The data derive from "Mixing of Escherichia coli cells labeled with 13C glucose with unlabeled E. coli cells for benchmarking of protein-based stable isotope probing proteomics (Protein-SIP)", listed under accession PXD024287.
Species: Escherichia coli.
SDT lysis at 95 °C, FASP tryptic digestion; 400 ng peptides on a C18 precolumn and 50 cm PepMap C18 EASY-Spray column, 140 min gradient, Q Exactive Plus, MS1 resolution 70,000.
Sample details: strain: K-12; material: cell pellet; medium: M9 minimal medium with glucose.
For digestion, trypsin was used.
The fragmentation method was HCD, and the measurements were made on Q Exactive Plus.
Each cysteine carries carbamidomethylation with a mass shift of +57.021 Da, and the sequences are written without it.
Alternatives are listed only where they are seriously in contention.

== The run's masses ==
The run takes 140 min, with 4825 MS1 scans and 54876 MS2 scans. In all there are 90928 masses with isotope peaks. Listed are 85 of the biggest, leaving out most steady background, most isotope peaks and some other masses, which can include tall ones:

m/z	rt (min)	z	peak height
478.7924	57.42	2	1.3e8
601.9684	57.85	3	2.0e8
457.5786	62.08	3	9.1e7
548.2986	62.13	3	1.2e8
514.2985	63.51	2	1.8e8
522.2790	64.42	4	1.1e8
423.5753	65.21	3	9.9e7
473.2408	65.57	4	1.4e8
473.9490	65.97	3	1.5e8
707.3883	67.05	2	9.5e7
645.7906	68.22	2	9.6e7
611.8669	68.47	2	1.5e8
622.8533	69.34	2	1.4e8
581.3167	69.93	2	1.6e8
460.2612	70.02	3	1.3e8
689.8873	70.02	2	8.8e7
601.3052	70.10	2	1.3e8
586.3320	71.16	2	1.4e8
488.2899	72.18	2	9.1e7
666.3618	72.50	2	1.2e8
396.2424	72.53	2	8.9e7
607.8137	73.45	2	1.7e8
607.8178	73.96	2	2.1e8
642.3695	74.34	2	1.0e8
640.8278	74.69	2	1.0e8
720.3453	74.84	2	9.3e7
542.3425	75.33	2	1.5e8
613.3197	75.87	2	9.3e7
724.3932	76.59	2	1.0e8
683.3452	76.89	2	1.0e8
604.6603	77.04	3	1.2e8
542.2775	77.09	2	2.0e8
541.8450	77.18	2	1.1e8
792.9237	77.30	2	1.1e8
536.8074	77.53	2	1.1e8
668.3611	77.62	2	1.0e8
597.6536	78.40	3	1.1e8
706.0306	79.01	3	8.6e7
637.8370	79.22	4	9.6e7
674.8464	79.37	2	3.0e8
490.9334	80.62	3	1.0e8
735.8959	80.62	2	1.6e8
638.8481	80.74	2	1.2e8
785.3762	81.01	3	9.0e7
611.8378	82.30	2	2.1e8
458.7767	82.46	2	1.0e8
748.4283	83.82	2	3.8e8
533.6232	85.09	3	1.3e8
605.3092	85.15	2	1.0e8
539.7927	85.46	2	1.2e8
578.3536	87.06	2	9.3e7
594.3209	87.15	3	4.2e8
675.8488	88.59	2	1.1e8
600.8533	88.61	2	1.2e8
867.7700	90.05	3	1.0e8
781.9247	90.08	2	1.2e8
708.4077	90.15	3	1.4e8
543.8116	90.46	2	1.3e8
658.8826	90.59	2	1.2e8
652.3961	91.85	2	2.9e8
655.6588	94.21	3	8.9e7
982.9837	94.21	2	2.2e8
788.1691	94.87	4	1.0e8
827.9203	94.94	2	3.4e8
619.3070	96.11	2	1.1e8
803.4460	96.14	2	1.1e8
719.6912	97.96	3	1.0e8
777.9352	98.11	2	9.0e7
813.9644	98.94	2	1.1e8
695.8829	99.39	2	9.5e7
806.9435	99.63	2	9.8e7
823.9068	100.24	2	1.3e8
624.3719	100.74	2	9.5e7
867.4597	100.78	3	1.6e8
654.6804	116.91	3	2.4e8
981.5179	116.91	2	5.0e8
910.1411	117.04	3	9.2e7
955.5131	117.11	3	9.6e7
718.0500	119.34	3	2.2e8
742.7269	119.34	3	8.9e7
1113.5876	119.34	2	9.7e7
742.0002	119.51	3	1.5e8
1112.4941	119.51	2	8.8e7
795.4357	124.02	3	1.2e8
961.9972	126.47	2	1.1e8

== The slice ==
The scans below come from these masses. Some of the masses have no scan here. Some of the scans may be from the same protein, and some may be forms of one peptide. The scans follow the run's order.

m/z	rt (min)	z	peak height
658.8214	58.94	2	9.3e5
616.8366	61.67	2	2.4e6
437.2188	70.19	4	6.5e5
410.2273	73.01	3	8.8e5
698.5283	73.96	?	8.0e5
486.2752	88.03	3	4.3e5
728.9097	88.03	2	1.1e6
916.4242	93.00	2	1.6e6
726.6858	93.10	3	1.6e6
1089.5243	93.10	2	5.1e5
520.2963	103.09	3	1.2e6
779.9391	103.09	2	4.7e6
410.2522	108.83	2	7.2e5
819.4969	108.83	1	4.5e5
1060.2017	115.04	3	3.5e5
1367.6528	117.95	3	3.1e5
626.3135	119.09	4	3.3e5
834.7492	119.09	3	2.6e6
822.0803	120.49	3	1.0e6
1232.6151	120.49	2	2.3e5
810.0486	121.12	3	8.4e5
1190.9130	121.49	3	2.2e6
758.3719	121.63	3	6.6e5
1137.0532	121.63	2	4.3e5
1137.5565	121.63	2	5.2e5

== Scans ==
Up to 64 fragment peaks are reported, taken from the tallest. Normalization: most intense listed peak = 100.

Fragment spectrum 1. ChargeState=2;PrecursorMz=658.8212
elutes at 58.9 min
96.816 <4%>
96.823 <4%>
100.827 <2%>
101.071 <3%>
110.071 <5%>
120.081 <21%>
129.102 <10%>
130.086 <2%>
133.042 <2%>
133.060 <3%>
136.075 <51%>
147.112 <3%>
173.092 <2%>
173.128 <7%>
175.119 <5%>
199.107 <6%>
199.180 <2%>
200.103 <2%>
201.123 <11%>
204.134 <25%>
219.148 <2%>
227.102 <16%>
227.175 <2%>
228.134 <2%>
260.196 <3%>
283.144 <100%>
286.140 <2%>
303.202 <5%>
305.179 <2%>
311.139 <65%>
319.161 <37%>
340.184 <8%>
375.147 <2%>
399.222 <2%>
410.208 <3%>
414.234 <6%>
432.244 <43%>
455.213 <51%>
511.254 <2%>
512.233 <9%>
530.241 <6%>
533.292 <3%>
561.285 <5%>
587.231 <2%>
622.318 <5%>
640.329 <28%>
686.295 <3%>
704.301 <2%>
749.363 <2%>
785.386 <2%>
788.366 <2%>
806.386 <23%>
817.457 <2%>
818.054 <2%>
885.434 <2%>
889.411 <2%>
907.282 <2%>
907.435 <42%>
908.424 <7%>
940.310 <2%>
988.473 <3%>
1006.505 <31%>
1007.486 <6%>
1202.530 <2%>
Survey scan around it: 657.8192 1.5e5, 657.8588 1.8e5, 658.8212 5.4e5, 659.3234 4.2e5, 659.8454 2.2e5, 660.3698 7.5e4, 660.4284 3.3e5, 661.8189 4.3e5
Explained peaks:
147.112 → y1 +K
204.134 → y2 +G
303.202 → y3 +V
432.244 → y4 +E
533.292 → y5 +T
749.363 → y7 +TD
806.386 → y8 +G
907.435 → y9 +T
1006.505 → y10 +V
311.139 → b2 +YF
410.208 → b3 +V
511.254 → b4 +T
129.102 → y1-H2O
130.086 → y1-NH3
414.234 → y4-H2O
283.144 → a2
173.128 → internal VT-CO
201.123 → internal VT
286.140 → internal EVG
375.147 → internal TGTD
120.081 → immonium F
136.075 → immonium Y
ID: YFVTGTDTEVGK
Match probability: 99%
Alternatives: none

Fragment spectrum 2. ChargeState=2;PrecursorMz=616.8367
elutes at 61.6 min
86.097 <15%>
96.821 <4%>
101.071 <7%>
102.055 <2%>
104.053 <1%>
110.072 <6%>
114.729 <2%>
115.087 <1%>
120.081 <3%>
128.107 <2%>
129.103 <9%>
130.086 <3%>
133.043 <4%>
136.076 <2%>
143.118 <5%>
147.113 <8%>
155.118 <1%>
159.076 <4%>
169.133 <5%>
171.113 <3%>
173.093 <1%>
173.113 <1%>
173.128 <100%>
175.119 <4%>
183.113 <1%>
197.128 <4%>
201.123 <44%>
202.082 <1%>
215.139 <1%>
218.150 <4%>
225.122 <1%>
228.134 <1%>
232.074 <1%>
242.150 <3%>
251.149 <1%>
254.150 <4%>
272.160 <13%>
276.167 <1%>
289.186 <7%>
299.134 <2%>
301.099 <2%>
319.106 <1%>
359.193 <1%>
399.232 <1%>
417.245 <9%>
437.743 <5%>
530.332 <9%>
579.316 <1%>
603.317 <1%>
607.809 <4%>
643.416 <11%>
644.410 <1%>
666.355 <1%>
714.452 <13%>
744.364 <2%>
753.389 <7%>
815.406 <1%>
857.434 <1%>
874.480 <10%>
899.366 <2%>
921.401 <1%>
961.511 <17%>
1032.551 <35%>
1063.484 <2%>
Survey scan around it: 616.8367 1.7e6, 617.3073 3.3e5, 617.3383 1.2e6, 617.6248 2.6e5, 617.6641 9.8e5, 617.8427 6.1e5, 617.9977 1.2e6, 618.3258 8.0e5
Explained peaks:
147.113 → y1 +K
218.150 → y2 +A
289.186 → y3 +A
417.245 → y4 +Q
530.332 → y5 +L
643.416 → y6 +L
714.452 → y7 +A
874.480 → y8 +C
437.743 → y8++
961.511 → y9 +S
1032.551 → y10 +A
201.123 → b2 +TV
272.160 → b3 +A
359.193 → b4 +S
129.103 → y1-H2O
130.086 → y1-NH3
399.232 → y4-H2O
183.113 → b2-H2O
254.150 → b3-H2O
173.128 → a2
143.118 → internal VA-CO
159.076 → internal AS
171.113 → internal VA
232.074 → internal CA
242.150 → internal LQ
301.099 → internal ASC-H2O
319.106 → internal ASC
86.097 → immonium L/I
101.071 → immonium Q
133.043 → immonium C(cam)
ID: TVASCALLQAAK
Match probability: 99%
Alternatives: none

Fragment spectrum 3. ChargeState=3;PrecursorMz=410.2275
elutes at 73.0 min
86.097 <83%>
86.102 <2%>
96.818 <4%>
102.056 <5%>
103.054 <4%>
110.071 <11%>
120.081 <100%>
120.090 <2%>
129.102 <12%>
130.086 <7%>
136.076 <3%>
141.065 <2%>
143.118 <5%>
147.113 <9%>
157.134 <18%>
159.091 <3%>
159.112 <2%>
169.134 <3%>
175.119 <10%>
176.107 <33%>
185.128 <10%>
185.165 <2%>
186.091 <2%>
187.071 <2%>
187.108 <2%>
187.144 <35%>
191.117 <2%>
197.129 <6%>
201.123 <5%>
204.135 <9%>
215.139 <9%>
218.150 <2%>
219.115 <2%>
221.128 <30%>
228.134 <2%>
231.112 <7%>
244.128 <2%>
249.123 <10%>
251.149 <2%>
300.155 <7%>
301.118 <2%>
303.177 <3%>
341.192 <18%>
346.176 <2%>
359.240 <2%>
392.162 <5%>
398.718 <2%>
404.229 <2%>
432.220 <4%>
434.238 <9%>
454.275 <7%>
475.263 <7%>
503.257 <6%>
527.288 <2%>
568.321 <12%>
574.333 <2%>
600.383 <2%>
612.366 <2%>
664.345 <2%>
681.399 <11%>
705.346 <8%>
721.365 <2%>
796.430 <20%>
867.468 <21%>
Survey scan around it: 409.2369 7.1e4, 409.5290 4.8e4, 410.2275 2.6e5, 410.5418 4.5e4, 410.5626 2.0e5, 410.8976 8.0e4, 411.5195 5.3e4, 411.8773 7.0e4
Explained peaks:
147.113 → y1 +K
204.135 → y2 +G
341.192 → y3 +H
454.275 → y4 +I
568.321 → y5 +N
681.399 → y6 +L
796.430 → y7 +D
398.718 → y7++
867.468 → y8 +A
434.238 → y8++
249.123 → b2 +FT
129.102 → y1-H2O
130.086 → y1-NH3
187.108 → y2-NH3
231.112 → b2-H2O
221.128 → a2
404.229 → precursor-H2O+++
157.134 → internal LA-CO
185.128 → internal LA
187.071 → internal AD
187.144 → internal TL-CO
197.129 → internal TL-H2O
215.139 → internal TL
228.134 → internal LN
251.149 → internal IH
300.155 → internal LAD
86.097 → immonium L/I
110.071 → immonium H
120.081 → immonium F
ID: FTLADLNIHGK
Match probability: 99%
Alternatives: none

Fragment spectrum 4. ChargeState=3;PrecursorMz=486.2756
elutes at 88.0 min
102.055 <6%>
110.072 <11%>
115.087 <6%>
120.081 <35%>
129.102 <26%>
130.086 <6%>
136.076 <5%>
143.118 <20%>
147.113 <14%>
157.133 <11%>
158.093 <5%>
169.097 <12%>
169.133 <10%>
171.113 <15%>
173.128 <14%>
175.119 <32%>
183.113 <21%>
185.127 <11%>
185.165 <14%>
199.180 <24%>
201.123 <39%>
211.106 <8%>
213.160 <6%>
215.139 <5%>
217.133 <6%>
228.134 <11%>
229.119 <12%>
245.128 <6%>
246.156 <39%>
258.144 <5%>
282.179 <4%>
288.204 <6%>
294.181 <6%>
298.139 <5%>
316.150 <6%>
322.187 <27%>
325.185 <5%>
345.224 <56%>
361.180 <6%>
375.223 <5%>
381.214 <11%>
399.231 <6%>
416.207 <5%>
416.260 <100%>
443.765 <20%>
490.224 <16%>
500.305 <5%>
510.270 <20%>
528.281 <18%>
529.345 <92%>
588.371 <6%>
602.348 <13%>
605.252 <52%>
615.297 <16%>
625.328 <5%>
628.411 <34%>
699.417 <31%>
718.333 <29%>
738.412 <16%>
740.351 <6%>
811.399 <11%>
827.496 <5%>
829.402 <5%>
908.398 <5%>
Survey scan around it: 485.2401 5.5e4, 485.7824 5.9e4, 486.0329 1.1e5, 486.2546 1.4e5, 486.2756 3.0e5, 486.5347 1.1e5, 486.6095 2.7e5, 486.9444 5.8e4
Explained peaks:
175.119 → y1 +R
288.204 → y2 +L
345.224 → y3 +G
416.260 → y4 +A
529.345 → y5 +L
628.411 → y6 +V
827.496 → y9 +GAA
229.119 → b2 +EV
316.150 → b3 +S
829.402 → b9
158.093 → y1-NH3
399.231 → y4-NH3
211.106 → b2-H2O
298.139 → b3-H2O
740.351 → b8-H2O
811.399 → b9-H2O
102.055 → a1
201.123 → a2
ID: EVSLNSGAAVLAGLR
Match probability: 99%
Alternatives: none
Looks chimeric with: FPPVSPLLDEDAR [z=3] - b2 245.128, y2 246.156, y3 361.180, y4 490.224, b5 528.281, y5 605.252, y6 718.333

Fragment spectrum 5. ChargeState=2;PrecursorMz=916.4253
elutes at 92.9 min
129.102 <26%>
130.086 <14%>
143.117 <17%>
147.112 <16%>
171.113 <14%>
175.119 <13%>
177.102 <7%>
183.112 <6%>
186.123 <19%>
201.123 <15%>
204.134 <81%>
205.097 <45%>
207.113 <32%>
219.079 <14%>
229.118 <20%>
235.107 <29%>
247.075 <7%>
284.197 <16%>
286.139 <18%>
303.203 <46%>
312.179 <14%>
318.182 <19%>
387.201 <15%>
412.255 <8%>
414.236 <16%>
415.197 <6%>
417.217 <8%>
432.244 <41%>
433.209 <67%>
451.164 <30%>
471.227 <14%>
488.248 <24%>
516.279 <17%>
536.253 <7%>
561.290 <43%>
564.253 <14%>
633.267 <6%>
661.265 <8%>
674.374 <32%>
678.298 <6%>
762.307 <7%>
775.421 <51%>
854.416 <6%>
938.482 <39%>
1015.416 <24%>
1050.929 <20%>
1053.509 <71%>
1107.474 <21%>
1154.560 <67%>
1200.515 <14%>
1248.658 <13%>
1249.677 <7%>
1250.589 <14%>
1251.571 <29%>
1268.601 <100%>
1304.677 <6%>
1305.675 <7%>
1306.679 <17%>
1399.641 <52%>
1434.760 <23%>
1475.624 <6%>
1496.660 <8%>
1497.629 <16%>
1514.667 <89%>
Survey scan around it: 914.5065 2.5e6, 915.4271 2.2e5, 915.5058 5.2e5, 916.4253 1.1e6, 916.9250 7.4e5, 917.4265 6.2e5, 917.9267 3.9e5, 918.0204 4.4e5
Explained peaks:
147.112 → y1 +K
204.134 → y2 +G
303.203 → y3 +V
432.244 → y4 +E
561.290 → y5 +E
674.374 → y6 +L
775.421 → y7 +T
938.482 → y8 +Y
1053.509 → y9 +D
1154.560 → y10 +T
1268.601 → y11 +N
1399.641 → y12 +M
1514.667 → y13 +D
205.097 → b2 +FG
318.182 → b3 +I
433.209 → b4 +D
564.253 → b5 +M
678.298 → b6 +N
129.102 → y1-H2O
130.086 → y1-NH3
186.123 → y2-H2O
414.236 → y4-H2O
1250.589 → y11-H2O
1251.571 → y11-NH3
1496.660 → y13-H2O
1497.629 → y13-NH3
415.197 → b4-H2O
661.265 → b6-NH3
762.307 → b7-NH3
177.102 → a2
536.253 → a5
143.117 → internal GI-CO
171.113 → internal GI
201.123 → internal ID-CO
219.079 → internal DM-CO
229.118 → internal ID
247.075 → internal DM
286.139 → internal GID
ID: FGIDMNTDYTLEEVGK
Match probability: 99%
Alternatives: none

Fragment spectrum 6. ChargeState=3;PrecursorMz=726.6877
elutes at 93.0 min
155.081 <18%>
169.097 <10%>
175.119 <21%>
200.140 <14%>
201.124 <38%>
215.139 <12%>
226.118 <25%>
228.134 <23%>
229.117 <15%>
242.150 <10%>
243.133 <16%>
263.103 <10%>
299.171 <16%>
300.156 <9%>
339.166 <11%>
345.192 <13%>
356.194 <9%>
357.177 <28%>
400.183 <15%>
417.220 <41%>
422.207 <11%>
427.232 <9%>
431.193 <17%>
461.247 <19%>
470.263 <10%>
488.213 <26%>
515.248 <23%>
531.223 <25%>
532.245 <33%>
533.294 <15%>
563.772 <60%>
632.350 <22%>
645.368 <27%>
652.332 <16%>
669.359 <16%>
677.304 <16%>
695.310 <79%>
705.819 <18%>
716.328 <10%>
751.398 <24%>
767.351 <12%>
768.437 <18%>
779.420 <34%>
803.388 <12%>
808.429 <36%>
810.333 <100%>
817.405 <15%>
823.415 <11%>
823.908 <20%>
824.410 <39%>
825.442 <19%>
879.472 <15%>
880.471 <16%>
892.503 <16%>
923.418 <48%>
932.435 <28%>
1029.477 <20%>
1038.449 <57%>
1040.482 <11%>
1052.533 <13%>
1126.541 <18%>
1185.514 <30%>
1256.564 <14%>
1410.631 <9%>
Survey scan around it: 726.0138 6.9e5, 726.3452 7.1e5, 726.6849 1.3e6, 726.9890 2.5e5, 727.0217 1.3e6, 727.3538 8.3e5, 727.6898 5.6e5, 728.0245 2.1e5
Explained peaks:
175.119 → y1 +R
417.220 → y3 +QN
532.245 → y4 +D
695.310 → y5 +Y
810.333 → y6 +D
923.418 → y7 +L
1038.449 → y8 +D
1185.514 → y9 +F
1256.564 → y10 +A
677.304 → y11++ +P
1410.631 → y12 +G
705.819 → y12++
243.133 → b2 +LE
357.177 → b3 +N
470.263 → b4 +L
669.359 → b6 +QA
768.437 → b7 +V
825.442 → b8 +G
339.166 → b3-H2O
652.332 → b6-NH3
751.398 → b7-NH3
808.429 → b8-NH3
215.139 → a2
155.081 → internal GP
169.097 → internal PA
200.140 → internal NL-CO
201.124 → internal DL-CO
226.118 → internal GPA
228.134 → internal NL
229.117 → internal DL
242.150 → internal LQ
263.103 → internal FD
299.171 → internal QAV
356.194 → internal NLQ
427.232 → internal NLQA
431.193 → internal PAFD
ID: LENLQAVGPAFDLDYDQNR
Match probability: 99%
Alternatives: none

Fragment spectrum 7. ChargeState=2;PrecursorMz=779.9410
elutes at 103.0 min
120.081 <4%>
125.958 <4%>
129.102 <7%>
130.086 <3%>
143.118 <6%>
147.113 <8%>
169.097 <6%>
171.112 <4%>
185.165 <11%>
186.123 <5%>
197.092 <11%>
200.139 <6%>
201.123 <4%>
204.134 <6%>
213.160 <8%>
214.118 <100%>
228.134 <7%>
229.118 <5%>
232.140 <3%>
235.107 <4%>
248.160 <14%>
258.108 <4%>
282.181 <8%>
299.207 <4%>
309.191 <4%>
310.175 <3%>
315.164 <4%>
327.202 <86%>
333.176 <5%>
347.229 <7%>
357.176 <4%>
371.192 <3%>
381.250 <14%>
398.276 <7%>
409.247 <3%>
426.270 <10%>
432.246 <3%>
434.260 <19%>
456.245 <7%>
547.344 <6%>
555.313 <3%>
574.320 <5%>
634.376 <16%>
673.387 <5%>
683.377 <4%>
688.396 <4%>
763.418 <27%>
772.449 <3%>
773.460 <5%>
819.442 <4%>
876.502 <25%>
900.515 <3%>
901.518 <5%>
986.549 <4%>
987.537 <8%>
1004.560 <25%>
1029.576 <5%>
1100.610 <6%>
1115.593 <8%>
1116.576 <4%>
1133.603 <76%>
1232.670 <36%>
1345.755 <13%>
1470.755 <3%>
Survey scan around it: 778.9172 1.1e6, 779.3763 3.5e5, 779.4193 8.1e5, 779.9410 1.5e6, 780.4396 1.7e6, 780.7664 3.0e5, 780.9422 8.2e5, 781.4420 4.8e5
Explained peaks:
147.113 → y1 +K
248.160 → y2 +T
347.229 → y3 +V
434.260 → y4 +S
547.344 → y5 +L
634.376 → y6 +S
763.418 → y7 +E
876.502 → y8 +L
1004.560 → y9 +Q
1133.603 → y10 +E
1232.670 → y11 +V
1345.755 → y12 +L
673.387 → y12++
214.118 → b2 +VN
327.202 → b3 +L
426.270 → b4 +V
555.313 → b5 +E
683.377 → b6 +Q
129.102 → y1-H2O
130.086 → y1-NH3
986.549 → y9-H2O
987.537 → y9-NH3
1115.593 → y10-H2O
1116.576 → y10-NH3
197.092 → b2-NH3
309.191 → b3-H2O
310.175 → b3-NH3
409.247 → b4-NH3
186.123 → a2
299.207 → a3
398.276 → a4
185.165 → internal LV-CO
200.139 → internal NL-CO
201.123 → internal SL
213.160 → internal LV
228.134 → internal NL
229.118 → internal VE
258.108 → internal EQ
357.176 → internal VEQ
371.192 → internal EQL
456.245 → internal NLVE
ID: VNLVEQLESLSVTK
Match probability: 99%
Alternatives: none
Looks chimeric with: GLTDAAQQVVAAVEGK [z=2] - b2 171.112, y2 204.134, y3 333.176, y4 432.246, y6 574.320, y9 900.515

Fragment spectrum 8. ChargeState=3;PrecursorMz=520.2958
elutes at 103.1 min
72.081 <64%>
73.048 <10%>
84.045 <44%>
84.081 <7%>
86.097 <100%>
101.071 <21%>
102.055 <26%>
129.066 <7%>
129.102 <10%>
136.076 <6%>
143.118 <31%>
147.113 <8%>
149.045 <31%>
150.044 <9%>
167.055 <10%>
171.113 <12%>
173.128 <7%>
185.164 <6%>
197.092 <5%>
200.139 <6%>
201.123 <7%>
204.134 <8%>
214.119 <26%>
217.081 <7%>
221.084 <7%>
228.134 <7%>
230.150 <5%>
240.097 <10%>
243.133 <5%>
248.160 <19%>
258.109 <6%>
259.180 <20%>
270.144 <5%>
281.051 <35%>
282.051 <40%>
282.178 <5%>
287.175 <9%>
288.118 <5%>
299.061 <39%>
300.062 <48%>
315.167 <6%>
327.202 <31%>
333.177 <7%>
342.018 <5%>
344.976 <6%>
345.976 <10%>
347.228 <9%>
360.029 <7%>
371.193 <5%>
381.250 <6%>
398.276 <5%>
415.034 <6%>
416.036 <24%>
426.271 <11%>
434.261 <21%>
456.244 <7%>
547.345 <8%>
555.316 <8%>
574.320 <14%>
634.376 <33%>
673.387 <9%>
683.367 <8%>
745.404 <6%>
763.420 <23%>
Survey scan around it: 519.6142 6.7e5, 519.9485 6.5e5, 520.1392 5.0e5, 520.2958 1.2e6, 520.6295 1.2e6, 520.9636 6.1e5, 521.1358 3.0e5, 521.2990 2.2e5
Same neutral mass as scan 7, at another charge and at about the same time. Shared peaks include scan 7's y1, y2, y3, y4, y5, y6, y7 and y12++.
Explained peaks:
147.113 → y1 +K
248.160 → y2 +T
347.228 → y3 +V
434.261 → y4 +S
547.345 → y5 +L
634.376 → y6 +S
763.420 → y7 +E
673.387 → y12++
214.119 → b2 +VN
327.202 → b3 +L
426.271 → b4 +V
555.316 → b5 +E
683.367 → b6 +Q
129.102 → y1-H2O
230.150 → y2-H2O
745.404 → y7-H2O
197.092 → b2-NH3
398.276 → a4
371.193 → internal EQL
456.244 → internal NLVE
72.081 → immonium V
84.045 → immonium E-H2O
84.081 → immonium K-NH3
86.097 → immonium L/I
101.071 → immonium Q
102.055 → immonium E
ID: VNLVEQLESLSVTK
Match probability: 99%
Alternatives: none

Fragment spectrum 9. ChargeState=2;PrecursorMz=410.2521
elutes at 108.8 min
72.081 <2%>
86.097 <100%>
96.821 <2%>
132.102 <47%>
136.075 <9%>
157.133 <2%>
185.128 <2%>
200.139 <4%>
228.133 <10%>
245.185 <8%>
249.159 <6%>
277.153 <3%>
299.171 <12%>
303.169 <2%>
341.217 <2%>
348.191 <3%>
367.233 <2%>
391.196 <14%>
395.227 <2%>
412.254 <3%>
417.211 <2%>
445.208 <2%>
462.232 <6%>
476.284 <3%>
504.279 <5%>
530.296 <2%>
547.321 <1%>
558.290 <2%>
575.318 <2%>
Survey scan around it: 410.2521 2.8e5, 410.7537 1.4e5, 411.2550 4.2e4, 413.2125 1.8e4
Explained peaks:
132.102 → y1 +L
245.185 → y2 +L
277.153 → b2 +YI
391.196 → b3 +N
504.279 → b4 +L
575.318 → b5 +A
558.290 → b5-NH3
249.159 → a2
476.284 → a4
547.321 → a5
157.133 → internal LA-CO
185.128 → internal LA
200.139 → internal IN-CO
228.133 → internal IN
299.171 → internal NLA
341.217 → internal INL
412.254 → internal INLA
86.097 → immonium L/I
136.075 → immonium Y
ID: YINLALL
Match probability: 99%
Alternatives: none

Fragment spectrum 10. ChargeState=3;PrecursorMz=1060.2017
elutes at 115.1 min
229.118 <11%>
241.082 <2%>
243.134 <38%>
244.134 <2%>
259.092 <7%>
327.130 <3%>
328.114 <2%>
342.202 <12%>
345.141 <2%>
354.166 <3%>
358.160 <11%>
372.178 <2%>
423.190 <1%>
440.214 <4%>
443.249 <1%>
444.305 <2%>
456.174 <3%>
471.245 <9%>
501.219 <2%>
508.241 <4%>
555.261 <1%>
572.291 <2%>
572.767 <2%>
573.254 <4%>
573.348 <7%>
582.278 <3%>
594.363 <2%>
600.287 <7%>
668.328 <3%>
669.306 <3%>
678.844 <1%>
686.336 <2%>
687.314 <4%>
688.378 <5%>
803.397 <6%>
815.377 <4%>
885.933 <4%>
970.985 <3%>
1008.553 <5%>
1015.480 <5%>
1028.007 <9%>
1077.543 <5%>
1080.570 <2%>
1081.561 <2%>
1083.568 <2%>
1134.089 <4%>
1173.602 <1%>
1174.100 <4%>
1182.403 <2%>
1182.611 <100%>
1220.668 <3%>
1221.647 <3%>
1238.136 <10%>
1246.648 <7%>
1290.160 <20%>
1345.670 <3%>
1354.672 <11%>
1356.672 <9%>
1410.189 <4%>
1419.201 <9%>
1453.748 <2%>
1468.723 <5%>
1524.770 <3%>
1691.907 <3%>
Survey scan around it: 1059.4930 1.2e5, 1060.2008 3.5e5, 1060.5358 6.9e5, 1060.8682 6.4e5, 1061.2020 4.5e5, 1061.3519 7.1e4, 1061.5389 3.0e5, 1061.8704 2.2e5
Explained peaks:
444.305 → y3 +RLR
573.348 → y4 +E
688.378 → y5 +D
803.397 → y6 +D
1015.480 → y8 +PD
508.241 → y8++
572.767 → y9++ +E
1356.672 → y11 +LV
678.844 → y11++
885.933 → y14++ +WID
970.985 → y16++ +AV
1028.007 → y17++ +N
1077.543 → y18++ +V
1134.089 → y19++ +L
1182.611 → y20++ +P
1246.648 → y21++ +Q
1290.160 → y22++ +S
1354.672 → y23++ +E
1419.201 → y24++ +E
1468.723 → y25++ +V
243.134 → b2 +LE
342.202 → b3 +V
471.245 → b4 +E
600.287 → b5 +E
687.314 → b6 +S
815.377 → b7 +Q
1173.602 → y20-H2O++
1174.100 → y20-NH3++
1238.136 → y21-NH3++
1345.670 → y23-H2O++
1410.189 → y24-H2O++
582.278 → b5-H2O
669.306 → b6-H2O
443.249 → a4
572.291 → a5
229.118 → internal EV
241.082 → internal EE-H2O
259.092 → internal EE
327.130 → internal ESQ-H2O
328.114 → internal PDD
345.141 → internal ESQ
358.160 → internal EVE
594.363 → internal PLVNAV
ID: LEVEESQPLVNAVWIDLVEPDDDERLR
Match probability: 99%
Alternatives: none

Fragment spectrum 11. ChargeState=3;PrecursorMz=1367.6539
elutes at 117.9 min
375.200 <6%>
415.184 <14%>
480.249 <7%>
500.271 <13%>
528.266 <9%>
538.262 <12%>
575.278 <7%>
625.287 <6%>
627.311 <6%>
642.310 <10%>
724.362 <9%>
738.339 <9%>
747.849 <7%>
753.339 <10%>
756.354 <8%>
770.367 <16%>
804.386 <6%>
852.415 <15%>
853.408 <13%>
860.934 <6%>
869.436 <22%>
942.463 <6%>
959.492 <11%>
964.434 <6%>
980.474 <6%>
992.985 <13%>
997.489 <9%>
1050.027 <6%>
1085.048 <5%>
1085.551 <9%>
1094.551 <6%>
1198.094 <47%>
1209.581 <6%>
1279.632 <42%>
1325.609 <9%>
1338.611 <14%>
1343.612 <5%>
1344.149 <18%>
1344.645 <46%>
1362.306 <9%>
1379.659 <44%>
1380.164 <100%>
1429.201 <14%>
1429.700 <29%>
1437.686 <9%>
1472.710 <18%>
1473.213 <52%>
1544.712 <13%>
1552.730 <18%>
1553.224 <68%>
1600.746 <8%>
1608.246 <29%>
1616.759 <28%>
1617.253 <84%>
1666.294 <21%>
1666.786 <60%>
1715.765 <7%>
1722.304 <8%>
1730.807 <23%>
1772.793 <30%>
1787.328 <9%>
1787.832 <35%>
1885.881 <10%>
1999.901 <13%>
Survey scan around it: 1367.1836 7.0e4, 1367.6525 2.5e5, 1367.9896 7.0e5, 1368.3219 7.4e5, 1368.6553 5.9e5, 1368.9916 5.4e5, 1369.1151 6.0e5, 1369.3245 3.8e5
Explained peaks:
375.200 → y3 +EAR
575.278 → y5 +AE
959.492 → y8 +RVE
480.249 → y8++
747.849 → y12++
804.386 → y13++ +L
860.934 → y14++ +L
942.463 → y15++ +Y
992.985 → y16++ +T
1085.048 → y18++ +AI
1198.094 → y20++ +PE
1279.632 → y21++ +Y
1344.149 → y22++ +E
1379.659 → y23++ +A
1429.201 → y24++ +V
1472.710 → y25++ +S
1552.730 → y26++ +C
1616.759 → y27++ +Q
1666.294 → y28++ +V
1787.328 → y30++ +NQ
415.184 → b4
528.266 → b5 +I
642.310 → b6 +N
770.367 → b7 +Q
869.436 → b8 +V
997.489 → b9 +Q
1343.612 → b12 +CSV
1608.246 → y27-NH3++
625.287 → b6-NH3
753.339 → b7-NH3
852.415 → b8-NH3
980.474 → b9-NH3
1325.609 → b12-H2O
500.271 → a5
1085.551 → y18++ 13C
1344.645 → y22++ 13C
1380.164 → y23++ 13C
1429.700 → y24++ 13C
1473.213 → y25++ 13C
1617.253 → y27++ 13C
1666.786 → y28++ 13C
1787.832 → y30++ 13C
ID: IEDGINQVQCSVAEYPEAITYLLEQYDRVEAEEAR
Match probability: 99%
Alternatives: none
Looks chimeric with: YEDESLNLGDYVEDQIESVTFDR [z=2] - y4 538.262, y6 724.362, y7 853.408, y9 1094.551, y10 1209.581, y11 1338.611, y12 1437.686, y13 1600.746, y15 1772.793, y16 1885.881

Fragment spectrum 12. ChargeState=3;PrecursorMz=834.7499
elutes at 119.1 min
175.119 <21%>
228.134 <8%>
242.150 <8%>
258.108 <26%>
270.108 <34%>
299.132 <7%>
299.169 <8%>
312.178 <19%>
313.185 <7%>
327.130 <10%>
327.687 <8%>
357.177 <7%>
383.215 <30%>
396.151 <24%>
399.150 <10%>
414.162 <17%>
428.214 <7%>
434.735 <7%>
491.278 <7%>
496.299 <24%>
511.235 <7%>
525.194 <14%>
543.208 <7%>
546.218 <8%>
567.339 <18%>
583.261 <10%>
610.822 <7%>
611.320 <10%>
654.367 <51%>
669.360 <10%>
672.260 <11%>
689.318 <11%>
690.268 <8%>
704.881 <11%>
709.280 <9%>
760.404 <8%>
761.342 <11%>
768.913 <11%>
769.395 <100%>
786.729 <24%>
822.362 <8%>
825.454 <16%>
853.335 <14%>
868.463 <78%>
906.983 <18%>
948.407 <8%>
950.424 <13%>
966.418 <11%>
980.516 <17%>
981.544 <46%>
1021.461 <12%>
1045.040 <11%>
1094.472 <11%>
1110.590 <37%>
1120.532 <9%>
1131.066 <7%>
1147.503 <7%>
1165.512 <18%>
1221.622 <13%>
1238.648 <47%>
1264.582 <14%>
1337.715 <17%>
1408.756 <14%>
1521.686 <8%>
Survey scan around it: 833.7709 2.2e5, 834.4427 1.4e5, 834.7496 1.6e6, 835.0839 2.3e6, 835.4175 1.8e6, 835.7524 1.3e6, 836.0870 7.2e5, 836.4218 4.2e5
Explained peaks:
175.119 → y1 +R
312.178 → y2 +H
383.215 → y3 +A
496.299 → y4 +L
567.339 → y5 +A
654.367 → y6 +S
327.687 → y6++
769.395 → y7 +D
868.463 → y8 +V
434.735 → y8++
981.544 → y9 +L
491.278 → y9++
1110.590 → y10 +E
1238.648 → y11 +Q
1337.715 → y12 +V
669.360 → y12++
1408.756 → y13 +A
704.881 → y13++
768.913 → y14++ +Q
825.454 → y15++ +L
906.983 → y16++ +Y
980.516 → y17++ +F
1045.040 → y18++ +E
1131.066 → y20++ +GD
786.729 → y21+++ +P
299.132 → b4
414.162 → b5 +D
543.208 → b6 +E
690.268 → b7 +F
853.335 → b8 +Y
966.418 → b9 +L
1094.472 → b10 +Q
1165.512 → b11 +A
1264.582 → b12 +V
1521.686 → b14 +QE
1221.622 → y11-NH3
610.822 → y11-H2O++
611.320 → y11-NH3++
760.404 → y14-NH3++
396.151 → b5-H2O
525.194 → b6-H2O
672.260 → b7-H2O
948.407 → b9-H2O
1147.503 → b11-H2O
228.134 → internal VQ
242.150 → internal LQ
258.108 → internal QE
270.108 → internal PGD
299.169 → internal QAV
313.185 → internal LQA
327.130 → internal GPGD
357.177 → internal VQE
399.150 → internal PGDE
428.214 → internal AVQE
546.218 → internal PGDEF
709.280 → internal PGDEFY
ID: SGPGDEFYLQAVQELVDSALAHR
Match probability: 99%
Alternatives: none

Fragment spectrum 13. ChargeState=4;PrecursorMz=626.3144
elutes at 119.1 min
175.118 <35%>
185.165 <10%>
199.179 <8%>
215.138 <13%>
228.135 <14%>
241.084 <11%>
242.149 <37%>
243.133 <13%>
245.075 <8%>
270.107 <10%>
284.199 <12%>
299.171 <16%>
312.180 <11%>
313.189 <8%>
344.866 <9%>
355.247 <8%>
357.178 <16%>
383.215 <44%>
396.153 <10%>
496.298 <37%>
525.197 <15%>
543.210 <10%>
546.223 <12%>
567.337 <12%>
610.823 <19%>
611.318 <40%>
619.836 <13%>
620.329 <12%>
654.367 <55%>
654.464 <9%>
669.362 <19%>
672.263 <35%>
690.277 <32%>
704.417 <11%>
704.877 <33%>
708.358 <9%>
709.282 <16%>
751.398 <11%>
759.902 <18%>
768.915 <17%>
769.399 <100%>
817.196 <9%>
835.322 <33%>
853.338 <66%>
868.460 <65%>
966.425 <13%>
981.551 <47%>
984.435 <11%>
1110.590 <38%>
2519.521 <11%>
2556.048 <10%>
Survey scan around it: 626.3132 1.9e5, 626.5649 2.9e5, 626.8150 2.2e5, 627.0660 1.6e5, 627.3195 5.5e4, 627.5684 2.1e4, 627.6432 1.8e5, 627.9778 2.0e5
The same neutral mass as scan 12, at another charge and at about the same time. Recurring here: scan 12's y6, y7, y8, y9, y10, y12++, y13++ and y14++.
Explained peaks:
175.118 → y1 +R
312.180 → y2 +H
383.215 → y3 +A
496.298 → y4 +L
567.337 → y5 +A
654.367 → y6 +S
769.399 → y7 +D
868.460 → y8 +V
981.551 → y9 +L
1110.590 → y10 +E
619.836 → y11++ +Q
669.362 → y12++ +V
704.877 → y13++ +A
768.915 → y14++ +Q
543.210 → b6
690.277 → b7 +F
853.338 → b8 +Y
966.425 → b9 +L
751.398 → y7-H2O
610.823 → y11-H2O++
611.318 → y11-NH3++
759.902 → y14-H2O++
396.153 → b5-H2O
525.197 → b6-H2O
672.263 → b7-H2O
835.322 → b8-H2O
215.138 → internal EL-CO
228.135 → internal VQ
242.149 → internal LQ
243.133 → internal EL
245.075 → internal DE
270.107 → internal PGD
299.171 → internal QAV
313.189 → internal LQA
357.178 → internal VQE
546.223 → internal PGDEF
709.282 → internal PGDEFY
ID: SGPGDEFYLQAVQELVDSALAHR
Match probability: 99%
Alternatives: none

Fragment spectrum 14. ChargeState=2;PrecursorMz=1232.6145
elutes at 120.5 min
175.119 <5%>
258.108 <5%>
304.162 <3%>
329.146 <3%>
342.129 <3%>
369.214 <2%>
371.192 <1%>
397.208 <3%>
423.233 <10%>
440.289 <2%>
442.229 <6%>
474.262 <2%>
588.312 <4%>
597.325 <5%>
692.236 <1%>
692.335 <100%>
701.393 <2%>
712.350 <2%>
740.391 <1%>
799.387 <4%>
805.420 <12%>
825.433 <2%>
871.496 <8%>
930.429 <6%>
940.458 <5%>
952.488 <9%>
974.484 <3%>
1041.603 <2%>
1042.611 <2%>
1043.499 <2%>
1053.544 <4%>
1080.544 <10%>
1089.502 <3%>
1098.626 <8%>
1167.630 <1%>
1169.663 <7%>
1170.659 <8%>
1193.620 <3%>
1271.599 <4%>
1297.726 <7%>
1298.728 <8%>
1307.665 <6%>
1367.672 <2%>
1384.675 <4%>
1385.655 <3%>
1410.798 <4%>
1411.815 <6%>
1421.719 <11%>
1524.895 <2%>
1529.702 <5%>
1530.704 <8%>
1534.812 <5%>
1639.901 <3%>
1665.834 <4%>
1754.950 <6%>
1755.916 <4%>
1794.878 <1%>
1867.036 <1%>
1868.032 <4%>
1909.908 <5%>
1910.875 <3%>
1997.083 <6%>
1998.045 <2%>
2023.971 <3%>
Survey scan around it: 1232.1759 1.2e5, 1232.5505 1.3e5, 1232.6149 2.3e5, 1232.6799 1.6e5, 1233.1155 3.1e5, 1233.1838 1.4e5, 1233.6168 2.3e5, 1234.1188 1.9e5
Explained peaks:
175.119 → y1 +R
423.233 → y3 +FT
692.335 → y6 +PGD
805.420 → y7 +I
952.488 → y8 +F
1080.544 → y9 +Q
1193.620 → y10 +I
1307.665 → y11 +N
1421.719 → y12 +N
1534.812 → y13 +I
1665.834 → y14 +M
1794.878 → y15 +E
1909.908 → y16 +D
258.108 → b3 +ADA
329.146 → b4 +A
442.229 → b5 +L
799.387 → b8 +LDE
930.429 → b9 +M
1043.499 → b10 +I
1271.599 → b12 +NN
1384.675 → b13 +I
1367.672 → b13-NH3
2023.971 → b19-H2O
371.192 → internal DAAL
ID: ADAALLDEMINNIQFIPGDFTR
Match probability: 99%
Alternatives: none

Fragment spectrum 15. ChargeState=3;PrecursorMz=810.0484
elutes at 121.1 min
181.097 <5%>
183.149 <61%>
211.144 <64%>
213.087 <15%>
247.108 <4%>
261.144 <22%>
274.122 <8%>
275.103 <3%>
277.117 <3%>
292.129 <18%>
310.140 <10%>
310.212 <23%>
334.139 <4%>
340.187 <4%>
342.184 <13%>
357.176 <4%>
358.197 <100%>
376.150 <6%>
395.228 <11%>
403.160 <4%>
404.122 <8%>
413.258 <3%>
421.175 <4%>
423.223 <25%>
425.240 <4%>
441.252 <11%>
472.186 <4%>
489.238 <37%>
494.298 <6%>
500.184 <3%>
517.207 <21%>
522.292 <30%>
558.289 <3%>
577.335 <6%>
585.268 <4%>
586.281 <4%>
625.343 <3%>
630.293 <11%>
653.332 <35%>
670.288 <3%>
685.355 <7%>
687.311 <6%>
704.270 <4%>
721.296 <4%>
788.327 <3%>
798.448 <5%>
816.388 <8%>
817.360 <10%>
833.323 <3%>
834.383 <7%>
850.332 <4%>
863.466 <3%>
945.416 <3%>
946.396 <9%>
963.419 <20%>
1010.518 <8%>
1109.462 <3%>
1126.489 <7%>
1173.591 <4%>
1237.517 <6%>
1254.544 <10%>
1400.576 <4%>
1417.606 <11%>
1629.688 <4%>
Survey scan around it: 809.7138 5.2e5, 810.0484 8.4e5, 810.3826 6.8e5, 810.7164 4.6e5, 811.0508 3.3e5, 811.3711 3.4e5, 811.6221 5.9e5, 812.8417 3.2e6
Explained peaks:
261.144 → y2 +LE
358.197 → y3 +P
489.238 → y4 +M
798.448 → y7 +PLV
1010.518 → y9 +PD
1173.591 → y10 +Y
274.122 → b2 +IC
517.207 → b4 +NE
630.293 → b5 +L
687.311 → b6 +G
834.383 → b7 +F
963.419 → b8 +E
1126.489 → b9 +Y
1254.544 → b10 +Q
1417.606 → b11 +Y
1629.688 → b13 +PD
340.187 → y3-H2O
500.184 → b4-NH3
670.288 → b6-NH3
817.360 → b7-NH3
945.416 → b8-H2O
946.396 → b8-NH3
1109.462 → b9-NH3
1237.517 → b10-NH3
1400.576 → b11-NH3
183.149 → internal PL-CO
211.144 → internal PL
213.087 → internal PD
277.117 → internal FE
292.129 → internal YQ
310.140 → internal PDP
310.212 → internal PLV
334.139 → internal GFE
342.184 → internal MPL
357.176 → internal NEL
376.150 → internal YPD
403.160 → internal EYQ-H2O
404.122 → internal CNE
421.175 → internal EYQ
423.223 → internal PDPL
425.240 → internal DPLV
441.252 → internal PLVM
522.292 → internal PDPLV
653.332 → internal PDPLVM
ID: ICNELGFEYQYPDPLVMPLE selected as M+1
Match probability: 99%
Alternatives: none

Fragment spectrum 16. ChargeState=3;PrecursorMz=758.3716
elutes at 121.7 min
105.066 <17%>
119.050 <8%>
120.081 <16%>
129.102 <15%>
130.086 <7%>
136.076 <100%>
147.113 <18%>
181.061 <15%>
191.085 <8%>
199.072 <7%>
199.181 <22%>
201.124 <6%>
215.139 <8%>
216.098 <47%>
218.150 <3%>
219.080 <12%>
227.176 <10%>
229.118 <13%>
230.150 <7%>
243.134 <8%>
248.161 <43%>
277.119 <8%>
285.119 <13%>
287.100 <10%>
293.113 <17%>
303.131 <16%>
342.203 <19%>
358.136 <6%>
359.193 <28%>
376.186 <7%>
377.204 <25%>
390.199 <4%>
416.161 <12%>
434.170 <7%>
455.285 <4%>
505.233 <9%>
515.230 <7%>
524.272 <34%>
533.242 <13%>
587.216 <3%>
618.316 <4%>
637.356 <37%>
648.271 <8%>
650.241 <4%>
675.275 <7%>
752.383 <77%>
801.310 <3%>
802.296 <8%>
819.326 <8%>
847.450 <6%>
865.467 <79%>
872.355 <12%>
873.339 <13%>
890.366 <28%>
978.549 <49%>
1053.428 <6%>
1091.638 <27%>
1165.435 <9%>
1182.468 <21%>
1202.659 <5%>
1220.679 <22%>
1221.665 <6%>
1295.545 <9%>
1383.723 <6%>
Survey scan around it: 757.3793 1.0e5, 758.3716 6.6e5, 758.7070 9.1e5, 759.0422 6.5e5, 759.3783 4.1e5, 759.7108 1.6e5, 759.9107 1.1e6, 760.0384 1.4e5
Explained peaks:
147.113 → y1 +K
248.161 → y2 +T
377.204 → y3 +E
524.272 → y4 +F
637.356 → y5 +L
752.383 → y6 +D
865.467 → y7 +L
978.549 → y8 +L
1091.638 → y9 +L
1220.679 → y10 +E
216.098 → b2 +SQ
303.131 → b3 +S
434.170 → b4 +M
533.242 → b5 +V
648.271 → b6 +D
819.326 → b8 +GN
890.366 → b9 +A
1053.428 → b10 +Y
1182.468 → b11 +E
1295.545 → b12 +L
129.102 → y1-H2O
130.086 → y1-NH3
230.150 → y2-H2O
359.193 → y3-H2O
847.450 → y7-H2O
1202.659 → y10-H2O
199.072 → b2-NH3
285.119 → b3-H2O
416.161 → b4-H2O
515.230 → b5-H2O
802.296 → b8-NH3
872.355 → b9-H2O
873.339 → b9-NH3
1165.435 → b11-NH3
191.085 → internal SM-CO
199.181 → internal LL-CO
201.124 → internal LD-CO
215.139 → internal EL-CO
219.080 → internal SM
227.176 → internal LL
229.118 → internal LD
243.134 → internal EL
277.119 → internal FE
287.100 → internal DGN
293.113 → internal YE
342.203 → internal LLD
358.136 → internal DGNA
376.186 → internal DLF
455.285 → internal LLLD
505.233 → internal DLFE
120.081 → immonium F
136.076 → immonium Y
ID: SQSMVDGNAYELLLDLFETK
Match probability: 99%
Alternatives: none

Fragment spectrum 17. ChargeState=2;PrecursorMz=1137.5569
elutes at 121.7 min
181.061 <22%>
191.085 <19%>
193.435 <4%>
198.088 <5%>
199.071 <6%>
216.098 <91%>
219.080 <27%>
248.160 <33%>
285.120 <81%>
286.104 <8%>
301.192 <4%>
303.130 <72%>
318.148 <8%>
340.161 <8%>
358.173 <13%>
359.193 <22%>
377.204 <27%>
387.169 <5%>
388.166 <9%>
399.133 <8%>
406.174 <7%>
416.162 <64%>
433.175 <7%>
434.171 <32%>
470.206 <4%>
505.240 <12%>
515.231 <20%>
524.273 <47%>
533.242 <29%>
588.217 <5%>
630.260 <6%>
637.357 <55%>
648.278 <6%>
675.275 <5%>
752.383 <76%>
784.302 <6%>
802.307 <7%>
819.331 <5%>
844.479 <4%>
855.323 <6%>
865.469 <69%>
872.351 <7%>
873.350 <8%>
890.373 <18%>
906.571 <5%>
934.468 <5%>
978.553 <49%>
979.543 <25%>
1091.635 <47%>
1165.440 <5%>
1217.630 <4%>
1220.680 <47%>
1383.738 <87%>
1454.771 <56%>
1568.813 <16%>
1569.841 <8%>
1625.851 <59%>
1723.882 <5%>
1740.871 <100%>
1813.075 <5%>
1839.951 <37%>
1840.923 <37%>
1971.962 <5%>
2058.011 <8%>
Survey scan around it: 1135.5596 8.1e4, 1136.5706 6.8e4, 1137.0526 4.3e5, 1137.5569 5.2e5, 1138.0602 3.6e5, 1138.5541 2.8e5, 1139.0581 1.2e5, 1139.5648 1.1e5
Explained peaks:
248.160 → y2 +TK
377.204 → y3 +E
524.273 → y4 +F
637.357 → y5 +L
752.383 → y6 +D
865.469 → y7 +L
978.553 → y8 +L
1091.635 → y9 +L
1220.680 → y10 +E
1383.738 → y11 +Y
1454.771 → y12 +A
1568.813 → y13 +N
1625.851 → y14 +G
1740.871 → y15 +D
1839.951 → y16 +V
2058.011 → y18 +SM
216.098 → b2 +SQ
303.130 → b3 +S
434.171 → b4 +M
533.242 → b5 +V
819.331 → b8 +DGN
890.373 → b9 +A
359.193 → y3-H2O
198.088 → b2-H2O
199.071 → b2-NH3
285.120 → b3-H2O
286.104 → b3-NH3
416.162 → b4-H2O
515.231 → b5-H2O
630.260 → b6-H2O
802.307 → b8-NH3
872.351 → b9-H2O
873.350 → b9-NH3
1165.440 → b11-NH3
406.174 → a4
191.085 → internal SM-CO
219.080 → internal SM
318.148 → internal SMV
433.175 → internal SMVD
ID: SQSMVDGNAYELLLDLFETK selected as M+1
Match probability: 99%
Alternatives: none

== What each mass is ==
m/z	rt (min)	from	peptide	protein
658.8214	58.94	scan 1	YFVTGTDTEVGK	bioD1
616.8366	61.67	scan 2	TVASCALLQAAK	bioD1
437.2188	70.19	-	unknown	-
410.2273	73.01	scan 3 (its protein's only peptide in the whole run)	FTLADLNIHGK	ybiU (rests on one peptide)
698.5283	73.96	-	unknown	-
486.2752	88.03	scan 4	EVSLNSGAAVLAGLR	ddlB
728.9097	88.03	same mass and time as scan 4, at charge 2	EVSLNSGAAVLAGLR	ddlB
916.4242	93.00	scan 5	FGIDMNTDYTLEEVGK	rpoD
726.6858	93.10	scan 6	LENLQAVGPAFDLDYDQNR	wzzE
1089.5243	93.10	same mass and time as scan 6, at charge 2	LENLQAVGPAFDLDYDQNR	wzzE
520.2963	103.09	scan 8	VNLVEQLESLSVTK	psd
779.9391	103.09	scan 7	VNLVEQLESLSVTK	psd
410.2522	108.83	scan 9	YINLALL	bioD1
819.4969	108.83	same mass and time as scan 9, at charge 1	YINLALL	bioD1
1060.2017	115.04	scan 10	LEVEESQPLVNAVWIDLVEPDDDERLR	corA
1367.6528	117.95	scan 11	IEDGINQVQCSVAEYPEAITYLLEQYDRVEAEEAR	rpoD
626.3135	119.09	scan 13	SGPGDEFYLQAVQELVDSALAHR	yeeZ
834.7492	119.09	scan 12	SGPGDEFYLQAVQELVDSALAHR	yeeZ
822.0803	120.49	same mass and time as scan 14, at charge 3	ADAALLDEMINNIQFIPGDFTR	wzzE
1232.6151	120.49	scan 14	ADAALLDEMINNIQFIPGDFTR	wzzE
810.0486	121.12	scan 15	ICNELGFEYQYPDPLVMPLE selected as M+1	yeeZ
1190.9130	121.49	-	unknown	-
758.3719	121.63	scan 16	SQSMVDGNAYELLLDLFETK	corA
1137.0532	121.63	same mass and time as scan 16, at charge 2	SQSMVDGNAYELLLDLFETK	corA
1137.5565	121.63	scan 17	SQSMVDGNAYELLLDLFETK selected as M+1	corA

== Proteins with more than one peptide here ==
- Scans 1, 2 and 9: 3 peptides of ATP-dependent dethiobiotin synthetase BioD 1 (bioD1, P13000). These scans cover residues 5-28 and 219-225 of its 225 residues.
- Scans 5 and 11: 2 peptides of RNA polymerase sigma factor RpoD (rpoD, P00579). These scans cover residues 123-157 and 563-578 of its 613 residues.
- Scans 6 and 14: 2 peptides of ECA polysaccharide chain length modulation protein (wzzE, P0AG01). These scans cover residues 134-155 and 268-286 of its 348 residues.
- Scans 10, 16 and 17: 2 peptides of Magnesium transport protein CorA (corA, P0ABI6). These scans cover residues 15-41 and 121-140 of its 316 residues.
- Scans 12, 13 and 15: 2 peptides of Protein YeeZ (yeeZ, P0AD13). These scans cover residues 81-103 and 255-274 of its 274 residues.